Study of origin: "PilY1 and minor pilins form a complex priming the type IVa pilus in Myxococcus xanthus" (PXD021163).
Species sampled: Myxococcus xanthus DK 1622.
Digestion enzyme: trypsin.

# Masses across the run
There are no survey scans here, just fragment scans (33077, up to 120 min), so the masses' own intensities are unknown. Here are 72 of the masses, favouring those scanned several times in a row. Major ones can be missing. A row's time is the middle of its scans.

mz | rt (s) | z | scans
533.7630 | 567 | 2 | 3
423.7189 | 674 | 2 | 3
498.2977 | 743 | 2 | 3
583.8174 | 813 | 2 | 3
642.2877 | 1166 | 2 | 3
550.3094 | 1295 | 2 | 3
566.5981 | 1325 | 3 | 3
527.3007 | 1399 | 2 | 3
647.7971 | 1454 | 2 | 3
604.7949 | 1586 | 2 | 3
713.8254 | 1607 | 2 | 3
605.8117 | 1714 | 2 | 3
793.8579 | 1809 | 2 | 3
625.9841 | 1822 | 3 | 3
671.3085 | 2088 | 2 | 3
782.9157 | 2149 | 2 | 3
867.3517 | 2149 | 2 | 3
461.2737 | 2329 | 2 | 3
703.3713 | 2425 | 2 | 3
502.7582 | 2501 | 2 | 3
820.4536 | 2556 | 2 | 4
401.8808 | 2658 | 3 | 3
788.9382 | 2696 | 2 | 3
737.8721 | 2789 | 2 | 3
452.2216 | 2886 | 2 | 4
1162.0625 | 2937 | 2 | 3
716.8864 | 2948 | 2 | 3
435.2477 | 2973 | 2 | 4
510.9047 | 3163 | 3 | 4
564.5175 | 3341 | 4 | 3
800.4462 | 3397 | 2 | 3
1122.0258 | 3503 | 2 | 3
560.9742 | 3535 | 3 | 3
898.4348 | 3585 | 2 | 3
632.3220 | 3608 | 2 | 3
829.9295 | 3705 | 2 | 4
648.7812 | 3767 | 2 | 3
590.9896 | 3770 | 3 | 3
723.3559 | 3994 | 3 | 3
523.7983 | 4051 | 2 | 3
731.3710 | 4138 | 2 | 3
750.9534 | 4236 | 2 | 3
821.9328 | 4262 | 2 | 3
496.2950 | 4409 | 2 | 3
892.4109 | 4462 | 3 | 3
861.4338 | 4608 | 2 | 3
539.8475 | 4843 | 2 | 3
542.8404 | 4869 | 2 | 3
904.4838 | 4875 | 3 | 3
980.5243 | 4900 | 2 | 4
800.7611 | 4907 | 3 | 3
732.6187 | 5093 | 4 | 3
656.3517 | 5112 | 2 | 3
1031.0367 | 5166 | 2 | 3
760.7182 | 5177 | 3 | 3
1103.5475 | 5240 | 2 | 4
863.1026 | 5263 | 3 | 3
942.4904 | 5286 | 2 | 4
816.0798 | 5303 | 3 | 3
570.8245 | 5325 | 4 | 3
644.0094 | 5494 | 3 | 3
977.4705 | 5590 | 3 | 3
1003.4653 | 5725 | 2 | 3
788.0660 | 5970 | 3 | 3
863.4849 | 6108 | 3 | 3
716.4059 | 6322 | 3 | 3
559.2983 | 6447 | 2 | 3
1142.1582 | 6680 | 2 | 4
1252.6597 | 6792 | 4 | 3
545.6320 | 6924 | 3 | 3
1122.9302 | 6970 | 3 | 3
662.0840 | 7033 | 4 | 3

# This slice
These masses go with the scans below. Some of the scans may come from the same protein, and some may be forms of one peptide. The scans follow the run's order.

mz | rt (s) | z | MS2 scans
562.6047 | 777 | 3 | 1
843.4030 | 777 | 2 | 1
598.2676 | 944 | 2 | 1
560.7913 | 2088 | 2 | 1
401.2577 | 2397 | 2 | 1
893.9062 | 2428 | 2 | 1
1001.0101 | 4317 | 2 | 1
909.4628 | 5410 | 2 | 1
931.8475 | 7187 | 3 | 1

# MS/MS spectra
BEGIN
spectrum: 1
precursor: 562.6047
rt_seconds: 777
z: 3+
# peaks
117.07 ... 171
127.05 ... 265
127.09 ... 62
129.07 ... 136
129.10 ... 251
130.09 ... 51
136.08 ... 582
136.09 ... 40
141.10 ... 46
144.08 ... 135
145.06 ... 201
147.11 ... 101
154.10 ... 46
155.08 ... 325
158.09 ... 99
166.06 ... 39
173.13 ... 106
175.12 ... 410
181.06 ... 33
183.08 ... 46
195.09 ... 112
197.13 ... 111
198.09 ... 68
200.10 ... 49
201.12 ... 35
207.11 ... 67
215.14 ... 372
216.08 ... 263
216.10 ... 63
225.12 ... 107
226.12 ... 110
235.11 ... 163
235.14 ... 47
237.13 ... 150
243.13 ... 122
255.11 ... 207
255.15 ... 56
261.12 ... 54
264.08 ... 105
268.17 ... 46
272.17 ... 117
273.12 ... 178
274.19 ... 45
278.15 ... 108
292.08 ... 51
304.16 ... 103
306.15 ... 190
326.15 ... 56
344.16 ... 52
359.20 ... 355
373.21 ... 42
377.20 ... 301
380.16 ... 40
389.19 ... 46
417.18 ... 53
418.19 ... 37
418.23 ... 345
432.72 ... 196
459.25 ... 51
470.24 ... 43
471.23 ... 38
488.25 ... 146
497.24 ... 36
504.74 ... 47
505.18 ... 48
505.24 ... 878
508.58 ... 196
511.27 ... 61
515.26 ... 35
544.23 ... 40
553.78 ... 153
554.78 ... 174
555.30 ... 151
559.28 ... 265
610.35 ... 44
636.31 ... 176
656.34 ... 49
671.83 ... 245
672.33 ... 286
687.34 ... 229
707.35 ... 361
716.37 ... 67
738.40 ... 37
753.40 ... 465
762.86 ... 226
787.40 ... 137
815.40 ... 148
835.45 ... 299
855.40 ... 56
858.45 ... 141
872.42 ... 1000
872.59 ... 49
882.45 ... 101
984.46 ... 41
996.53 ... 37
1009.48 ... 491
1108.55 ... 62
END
Proposed peptide: GSQAAYVHGQQAESPR (confident, 99%)
Ions assigned:
175.12	y1
272.17	y2
359.20	y3
488.25	y4
559.28	y5
687.34	y6
815.40	y7
872.42	y8
1009.48	y9
505.24	y9++
1108.55	y10
554.78	y10++
636.31	y11++
671.83	y12++
707.35	y13++
145.06	b2
273.12	b3
344.16	b4
158.09	y1-NH3
255.15	y2-NH3
470.24	y4-H2O
855.40	y8-NH3
762.86	y14-NH3++
127.05	b2-H2O
255.11	b3-H2O
326.15	b4-H2O
117.07	a2
195.09	internal-HG
198.09	internal-SQ-H2O
200.10	internal-QA
207.11	internal-AY-CO
216.10	internal-SQ
235.11	internal-AY
237.13	internal-VH
306.15	internal-AAY
471.23	internal-AYVH
136.08	immonium Y
672.33	y12++ isotope

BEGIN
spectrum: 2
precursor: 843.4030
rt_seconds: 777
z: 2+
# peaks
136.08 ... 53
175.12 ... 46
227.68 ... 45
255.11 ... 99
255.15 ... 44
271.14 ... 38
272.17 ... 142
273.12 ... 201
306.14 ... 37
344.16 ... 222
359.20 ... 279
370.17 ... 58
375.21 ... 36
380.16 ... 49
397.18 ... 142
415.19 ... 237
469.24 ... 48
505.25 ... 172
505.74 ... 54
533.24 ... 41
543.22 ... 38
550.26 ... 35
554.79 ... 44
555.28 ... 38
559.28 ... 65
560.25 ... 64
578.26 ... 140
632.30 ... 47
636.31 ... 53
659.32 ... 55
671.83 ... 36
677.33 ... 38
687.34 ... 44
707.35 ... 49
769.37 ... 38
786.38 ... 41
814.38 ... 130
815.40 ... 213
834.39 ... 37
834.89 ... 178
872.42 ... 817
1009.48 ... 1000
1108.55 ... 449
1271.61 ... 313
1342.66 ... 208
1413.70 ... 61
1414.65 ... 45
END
The same neutral mass as scan 1, at another charge and at about the same time. The peaks in common include that scan's y8, y9, y9++, y10, y10++, y11++, y12++ and y13++.
Proposed peptide: GSQAAYVHGQQAESPR (confident, 99%)
Ions assigned:
175.12	y1
272.17	y2
359.20	y3
559.28	y5
687.34	y6
815.40	y7
872.42	y8
1009.48	y9
505.25	y9++
1108.55	y10
554.79	y10++
1271.61	y11
636.31	y11++
1342.66	y12
671.83	y12++
1413.70	y13
707.35	y13++
273.12	b3
344.16	b4
415.19	b5
578.26	b6
677.33	b7
814.38	b8
1414.65	b14
255.15	y2-NH3
255.11	b3-H2O
397.18	b5-H2O
560.25	b6-H2O
659.32	b7-H2O
834.39	precursor-H2O++
834.89	precursor-NH3++
271.14	internal-QAA
306.14	internal-AAY
136.08	immonium Y

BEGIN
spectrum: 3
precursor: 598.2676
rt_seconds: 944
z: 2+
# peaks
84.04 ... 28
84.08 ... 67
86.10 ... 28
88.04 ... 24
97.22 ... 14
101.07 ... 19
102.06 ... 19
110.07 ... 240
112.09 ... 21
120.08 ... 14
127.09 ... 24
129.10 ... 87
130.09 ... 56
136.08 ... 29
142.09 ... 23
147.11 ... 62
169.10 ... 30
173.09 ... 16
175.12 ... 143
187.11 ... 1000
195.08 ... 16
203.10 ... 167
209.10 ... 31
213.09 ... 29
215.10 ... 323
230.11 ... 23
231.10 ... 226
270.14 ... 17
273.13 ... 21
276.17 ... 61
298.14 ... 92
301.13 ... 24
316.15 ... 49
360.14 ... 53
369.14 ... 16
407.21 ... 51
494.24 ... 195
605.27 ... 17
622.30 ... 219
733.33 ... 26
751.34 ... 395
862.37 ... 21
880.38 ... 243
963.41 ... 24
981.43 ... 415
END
Proposed peptide: DVTEEQSMTR (confident, 99%)
Ions assigned:
175.12	y1
276.17	y2
407.21	y3
494.24	y4
622.30	y5
751.34	y6
880.38	y7
981.43	y8
215.10	b2
316.15	b3
605.27	y5-NH3
733.33	y6-H2O
862.37	y7-H2O
963.41	y8-H2O
298.14	b3-H2O
88.04	a1
187.11	a2
203.10	internal-TE-CO
213.09	internal-TE-H2O
231.10	internal-TE
360.14	internal-TEE
84.04	immonium E-H2O
101.07	immonium Q
102.06	immonium E
112.09	immonium R-NH3

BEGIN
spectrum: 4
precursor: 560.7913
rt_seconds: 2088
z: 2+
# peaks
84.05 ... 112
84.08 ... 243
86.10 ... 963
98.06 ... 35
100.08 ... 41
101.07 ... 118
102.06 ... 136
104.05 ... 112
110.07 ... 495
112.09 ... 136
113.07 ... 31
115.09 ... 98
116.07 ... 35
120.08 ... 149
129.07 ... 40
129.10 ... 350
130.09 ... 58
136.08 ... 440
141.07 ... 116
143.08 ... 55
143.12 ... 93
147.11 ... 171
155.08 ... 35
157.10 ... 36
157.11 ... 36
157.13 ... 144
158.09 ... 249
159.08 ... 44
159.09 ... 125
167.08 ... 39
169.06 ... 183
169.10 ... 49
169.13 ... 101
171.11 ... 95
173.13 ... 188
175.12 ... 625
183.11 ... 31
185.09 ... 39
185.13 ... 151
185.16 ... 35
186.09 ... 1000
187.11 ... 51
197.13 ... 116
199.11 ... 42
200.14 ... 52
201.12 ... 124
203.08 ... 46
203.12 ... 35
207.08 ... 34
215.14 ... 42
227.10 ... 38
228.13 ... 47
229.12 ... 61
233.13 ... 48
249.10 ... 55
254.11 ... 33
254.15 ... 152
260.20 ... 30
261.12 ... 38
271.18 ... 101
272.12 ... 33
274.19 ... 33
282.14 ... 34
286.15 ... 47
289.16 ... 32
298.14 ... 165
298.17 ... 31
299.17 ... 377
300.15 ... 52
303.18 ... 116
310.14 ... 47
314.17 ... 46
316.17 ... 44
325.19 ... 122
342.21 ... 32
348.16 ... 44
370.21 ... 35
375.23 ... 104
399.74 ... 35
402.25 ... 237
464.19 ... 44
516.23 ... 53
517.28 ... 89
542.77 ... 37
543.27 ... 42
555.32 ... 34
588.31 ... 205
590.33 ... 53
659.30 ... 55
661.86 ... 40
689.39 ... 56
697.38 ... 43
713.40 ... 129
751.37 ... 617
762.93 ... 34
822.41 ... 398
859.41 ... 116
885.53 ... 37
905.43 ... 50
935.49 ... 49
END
Proposed peptide: ANLAYADVAGR (confident, 99%)
Ions assigned:
175.12	y1
303.18	y3
402.25	y4
517.28	y5
588.31	y6
751.37	y7
822.41	y8
935.49	y9
186.09	b2
299.17	b3
370.21	b4
157.11	y1-H2O
169.06	b2-NH3
282.14	b3-NH3
158.09	a2
271.18	a3
342.21	a4
101.07	internal-AG-CO
129.07	internal-AG
143.12	internal-VA-CO
157.13	internal-LA-CO
171.11	internal-VA
185.13	internal-LA
200.14	internal-NL-CO
228.13	internal-NL
86.10	immonium L/I
112.09	immonium R-NH3
136.08	immonium Y

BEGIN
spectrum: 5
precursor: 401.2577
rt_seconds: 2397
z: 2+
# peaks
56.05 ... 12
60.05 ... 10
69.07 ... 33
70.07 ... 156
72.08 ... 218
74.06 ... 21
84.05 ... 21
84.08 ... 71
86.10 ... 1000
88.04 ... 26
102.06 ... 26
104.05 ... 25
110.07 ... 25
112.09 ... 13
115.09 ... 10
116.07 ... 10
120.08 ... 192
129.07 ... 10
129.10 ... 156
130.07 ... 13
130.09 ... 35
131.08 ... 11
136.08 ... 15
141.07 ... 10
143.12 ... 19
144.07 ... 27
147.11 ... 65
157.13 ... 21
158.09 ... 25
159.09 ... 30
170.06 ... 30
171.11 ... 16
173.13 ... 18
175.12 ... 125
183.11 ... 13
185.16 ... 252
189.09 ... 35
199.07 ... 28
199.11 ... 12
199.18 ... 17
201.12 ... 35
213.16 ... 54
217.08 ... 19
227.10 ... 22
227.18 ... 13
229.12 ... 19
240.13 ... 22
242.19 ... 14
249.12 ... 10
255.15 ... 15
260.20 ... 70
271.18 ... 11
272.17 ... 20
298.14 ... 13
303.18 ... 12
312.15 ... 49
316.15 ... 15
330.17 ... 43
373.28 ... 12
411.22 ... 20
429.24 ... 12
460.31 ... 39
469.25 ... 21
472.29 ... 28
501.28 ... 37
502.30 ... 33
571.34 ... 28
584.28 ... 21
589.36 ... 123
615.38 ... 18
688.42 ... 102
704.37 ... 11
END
Proposed peptide: IVESLLK (confident, 99%)
Ions assigned:
147.11	y1
260.20	y2
373.28	y3
460.31	y4
589.36	y5
688.42	y6
213.16	b2
429.24	b4
129.10	y1-H2O
130.09	y1-NH3
242.19	y2-H2O
571.34	y5-H2O
411.22	b4-H2O
185.16	a2
173.13	internal-SL-CO
183.11	internal-SL-H2O
189.09	internal-ES-CO
199.07	internal-ES-H2O
199.18	internal-LL-CO
201.12	internal-SL
217.08	internal-ES
227.18	internal-LL
229.12	internal-VE
298.14	internal-VES-H2O
312.15	internal-ESL-H2O
316.15	internal-VES
330.17	internal-ESL
60.05	immonium S
72.08	immonium V
84.05	immonium E-H2O
84.08	immonium K-NH3
86.10	immonium L/I
102.06	immonium E

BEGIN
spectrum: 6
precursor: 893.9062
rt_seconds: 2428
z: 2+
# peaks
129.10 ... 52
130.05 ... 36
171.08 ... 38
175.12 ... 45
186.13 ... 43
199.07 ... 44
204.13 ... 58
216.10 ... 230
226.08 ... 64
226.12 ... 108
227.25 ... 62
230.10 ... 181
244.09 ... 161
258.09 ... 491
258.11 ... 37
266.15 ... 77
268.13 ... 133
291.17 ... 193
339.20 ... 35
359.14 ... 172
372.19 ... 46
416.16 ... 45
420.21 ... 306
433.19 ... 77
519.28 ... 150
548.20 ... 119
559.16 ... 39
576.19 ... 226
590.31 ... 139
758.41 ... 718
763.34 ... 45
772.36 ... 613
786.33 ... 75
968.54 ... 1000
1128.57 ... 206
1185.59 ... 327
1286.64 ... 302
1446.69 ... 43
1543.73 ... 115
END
Proposed peptide: NEPC(cam)TGC(cam)PLPAAVESGK (confident, 99%)
Ions assigned:
204.13	y2
291.17	y3
420.21	y4
519.28	y5
590.31	y6
758.41	y8
968.54	y10
1128.57	y11
1185.59	y12
1286.64	y13
1446.69	y14
1543.73	y15
772.36	y15++
244.09	b2
129.10	y1-H2O
186.13	y2-H2O
226.08	b2-H2O
216.10	a2
230.10	internal-PC(cam)-CO
258.09	internal-PC(cam)
339.20	internal-PAAV
359.14	internal-PC(cam)T
416.16	internal-PC(cam)TG
576.19	internal-PC(cam)TGC(cam)

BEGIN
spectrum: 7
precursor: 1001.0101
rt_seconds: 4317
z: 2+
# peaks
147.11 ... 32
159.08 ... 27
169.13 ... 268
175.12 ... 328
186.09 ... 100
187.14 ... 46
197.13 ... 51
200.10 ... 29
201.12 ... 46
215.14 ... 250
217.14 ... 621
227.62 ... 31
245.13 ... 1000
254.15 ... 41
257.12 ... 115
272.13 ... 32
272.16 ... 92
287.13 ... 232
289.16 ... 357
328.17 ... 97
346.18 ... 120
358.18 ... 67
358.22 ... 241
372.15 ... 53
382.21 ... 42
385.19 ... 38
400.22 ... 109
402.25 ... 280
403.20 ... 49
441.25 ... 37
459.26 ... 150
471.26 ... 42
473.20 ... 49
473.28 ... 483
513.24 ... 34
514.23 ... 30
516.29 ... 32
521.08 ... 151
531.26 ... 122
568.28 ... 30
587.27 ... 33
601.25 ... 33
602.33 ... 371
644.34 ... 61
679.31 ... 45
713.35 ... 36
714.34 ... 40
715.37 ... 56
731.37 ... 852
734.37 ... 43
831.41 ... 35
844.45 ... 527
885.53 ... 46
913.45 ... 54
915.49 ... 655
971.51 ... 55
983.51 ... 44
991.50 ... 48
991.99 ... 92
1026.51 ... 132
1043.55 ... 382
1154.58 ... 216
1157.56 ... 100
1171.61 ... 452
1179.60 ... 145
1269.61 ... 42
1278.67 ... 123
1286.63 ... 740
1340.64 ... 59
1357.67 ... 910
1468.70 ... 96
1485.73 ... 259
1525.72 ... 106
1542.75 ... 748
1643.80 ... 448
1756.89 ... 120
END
Proposed peptide: IMLTGQADQQAIEEAINR (confident, 99%)
Ions assigned:
175.12	y1
289.16	y2
402.25	y3
473.28	y4
602.33	y5
731.37	y6
844.45	y7
915.49	y8
1043.55	y9
1171.61	y10
1286.63	y11
1357.67	y12
1485.73	y13
1542.75	y14
1643.80	y15
1756.89	y16
245.13	b2
358.22	b3
459.26	b4
516.29	b5
644.34	b6
1157.56	b11
272.13	y2-NH3
713.35	y6-H2O
714.34	y6-NH3
1026.51	y9-NH3
1154.58	y10-NH3
1269.61	y11-NH3
1340.64	y12-NH3
1468.70	y13-NH3
734.37	y13-H2O++
1525.72	y14-NH3
441.25	b4-H2O
217.14	a2
159.08	internal-TG
186.09	internal-GQ
187.14	internal-LT-CO
197.13	internal-LT-H2O
200.10	internal-QA
215.14	internal-LT
254.15	internal-LTG-H2O
257.12	internal-QQ
272.16	internal-LTG
287.13	internal-TGQ
328.17	internal-MLT-H2O
346.18	internal-MLT
372.15	internal-DQQ
400.22	internal-LTGQ
403.20	internal-MLTG

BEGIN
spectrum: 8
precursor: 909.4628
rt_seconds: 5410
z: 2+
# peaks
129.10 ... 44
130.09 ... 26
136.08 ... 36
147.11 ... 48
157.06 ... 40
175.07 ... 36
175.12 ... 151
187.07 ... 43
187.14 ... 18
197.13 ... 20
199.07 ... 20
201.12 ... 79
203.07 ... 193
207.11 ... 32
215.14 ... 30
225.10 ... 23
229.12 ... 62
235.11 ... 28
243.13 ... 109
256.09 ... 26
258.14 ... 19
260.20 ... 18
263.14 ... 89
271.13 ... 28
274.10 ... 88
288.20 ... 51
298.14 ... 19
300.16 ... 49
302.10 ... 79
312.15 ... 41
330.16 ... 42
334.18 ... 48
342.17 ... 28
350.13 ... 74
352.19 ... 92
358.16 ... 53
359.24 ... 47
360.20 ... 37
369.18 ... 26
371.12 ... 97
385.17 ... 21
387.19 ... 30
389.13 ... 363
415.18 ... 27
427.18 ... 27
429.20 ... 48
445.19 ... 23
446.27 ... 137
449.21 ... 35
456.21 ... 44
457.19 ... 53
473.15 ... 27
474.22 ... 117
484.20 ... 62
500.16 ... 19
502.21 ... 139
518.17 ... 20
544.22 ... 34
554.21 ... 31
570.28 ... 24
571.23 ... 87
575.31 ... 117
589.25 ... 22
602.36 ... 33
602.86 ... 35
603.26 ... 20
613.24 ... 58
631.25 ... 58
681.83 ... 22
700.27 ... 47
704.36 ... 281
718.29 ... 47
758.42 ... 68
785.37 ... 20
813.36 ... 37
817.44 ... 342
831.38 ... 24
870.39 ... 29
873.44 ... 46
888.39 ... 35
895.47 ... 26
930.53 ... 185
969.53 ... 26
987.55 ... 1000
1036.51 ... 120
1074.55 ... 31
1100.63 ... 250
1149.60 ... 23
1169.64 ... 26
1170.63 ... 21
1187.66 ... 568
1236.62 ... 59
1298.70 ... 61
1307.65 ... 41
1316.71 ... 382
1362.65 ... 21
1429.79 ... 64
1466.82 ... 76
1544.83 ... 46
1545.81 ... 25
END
Proposed peptide: SDADLESLGLIEESALR (confident, 99%)
Ions assigned:
175.12	y1
288.20	y2
359.24	y3
446.27	y4
575.31	y5
704.36	y6
817.44	y7
930.53	y8
987.55	y9
1100.63	y10
1187.66	y11
1316.71	y12
1429.79	y13
1544.83	y14
203.07	b2
274.10	b3
389.13	b4
502.21	b5
631.25	b6
718.29	b7
888.39	b9
969.53	y9-H2O
1169.64	y11-H2O
1170.63	y11-NH3
1298.70	y12-H2O
256.09	b3-H2O
371.12	b4-H2O
484.20	b5-H2O
613.24	b6-H2O
813.36	b8-H2O
870.39	b9-H2O
175.07	a2
474.22	a5
603.26	a6
187.07	internal-DA
201.12	internal-SL
215.14	internal-LE-CO
229.12	internal-DL
243.13	internal-LE
258.14	internal-SLG
300.16	internal-ADL
302.10	internal-DAD
312.15	internal-LES-H2O
330.16	internal-LES
358.16	internal-DLE
387.19	internal-ESLG
415.18	internal-DADL
429.20	internal-ADLE
445.19	internal-DLES

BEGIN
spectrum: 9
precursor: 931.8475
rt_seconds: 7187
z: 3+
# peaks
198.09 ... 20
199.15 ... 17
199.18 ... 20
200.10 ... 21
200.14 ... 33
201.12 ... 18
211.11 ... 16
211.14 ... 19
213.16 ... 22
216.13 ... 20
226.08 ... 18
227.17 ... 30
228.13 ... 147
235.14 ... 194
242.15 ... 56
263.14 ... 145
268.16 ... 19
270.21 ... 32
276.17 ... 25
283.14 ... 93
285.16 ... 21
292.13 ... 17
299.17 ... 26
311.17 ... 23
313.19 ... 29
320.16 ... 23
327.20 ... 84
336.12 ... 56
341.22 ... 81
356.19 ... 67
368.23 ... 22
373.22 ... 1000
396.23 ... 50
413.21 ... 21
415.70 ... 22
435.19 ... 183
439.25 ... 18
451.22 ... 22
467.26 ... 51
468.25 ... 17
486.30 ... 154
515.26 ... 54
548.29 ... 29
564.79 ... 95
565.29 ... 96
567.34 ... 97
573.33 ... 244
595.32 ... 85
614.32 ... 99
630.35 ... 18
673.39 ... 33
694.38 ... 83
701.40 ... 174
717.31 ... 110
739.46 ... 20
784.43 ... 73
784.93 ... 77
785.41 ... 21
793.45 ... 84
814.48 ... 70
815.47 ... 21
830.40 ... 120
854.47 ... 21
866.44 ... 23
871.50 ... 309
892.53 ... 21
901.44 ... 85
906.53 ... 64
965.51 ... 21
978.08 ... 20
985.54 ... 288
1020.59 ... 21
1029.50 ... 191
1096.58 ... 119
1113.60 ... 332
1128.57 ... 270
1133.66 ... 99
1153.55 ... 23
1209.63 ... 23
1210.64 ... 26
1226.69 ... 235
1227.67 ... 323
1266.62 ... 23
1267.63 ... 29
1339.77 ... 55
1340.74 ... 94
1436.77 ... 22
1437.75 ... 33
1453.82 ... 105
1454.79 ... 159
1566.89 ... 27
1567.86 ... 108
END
Proposed peptide: VYGDPGQLAQVVLNLLQNGLQSLPTR (confident, 99%)
Ions assigned:
276.17	y2
373.22	y3
486.30	y4
573.33	y5
701.40	y6
814.48	y7
871.50	y8
985.54	y9
1113.60	y10
1226.69	y11
1339.77	y12
1453.82	y13
1566.89	y14
263.14	b2
320.16	b3
435.19	b4
717.31	b7
830.40	b8
901.44	b9
1029.50	b10
1128.57	b11
1340.74	b13
1454.79	b14
1567.86	b15
356.19	y3-NH3
854.47	y8-NH3
1096.58	y10-NH3
548.29	y10-H2O++
1209.63	b12-H2O
1436.77	b14-H2O
1437.75	b14-NH3
235.14	a2
199.15	internal-VV
199.18	internal-LL-CO
200.10	internal-AQ
200.14	internal-QV-CO
201.12	internal-SL
211.14	internal-LP
213.16	internal-VL
227.17	internal-LL
228.13	internal-QV
242.15	internal-QL
283.14	internal-PGQ
285.16	internal-NGL
299.17	internal-GQL
313.19	internal-QLA
327.20	internal-QVV
336.12	internal-YGD
341.22	internal-LNL
396.23	internal-PGQL
467.26	internal-PGQLA
595.32	internal-PGQLAQ
1210.64	b12-H2O isotope

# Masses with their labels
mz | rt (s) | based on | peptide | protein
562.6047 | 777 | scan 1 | GSQAAYVHGQQAESPR | hsfB
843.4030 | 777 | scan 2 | GSQAAYVHGQQAESPR | hsfB
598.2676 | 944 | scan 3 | DVTEEQSMTR | hsfB
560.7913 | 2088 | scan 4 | ANLAYADVAGR | hsfB
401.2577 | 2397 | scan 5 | IVESLLK | hsfB
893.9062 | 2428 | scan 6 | NEPC(cam)TGC(cam)PLPAAVESGK | hsfB
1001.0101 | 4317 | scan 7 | IMLTGQADQQAIEEAINR | hsfB
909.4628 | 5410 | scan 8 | SDADLESLGLIEESALR | hsfB
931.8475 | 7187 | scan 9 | VYGDPGQLAQVVLNLLQNGLQSLPTR | hsfB

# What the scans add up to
- Scans 1, 2, 3, 4, 5, 6, 7, 8 and 9: 8 peptides of histidine kinase (hsfB, Q1D1F8). These scans cover residues 2-17, 93-110, 206-216, 235-251, 283-292, 335-351, 355-361 and 410-435 of its 527 residues.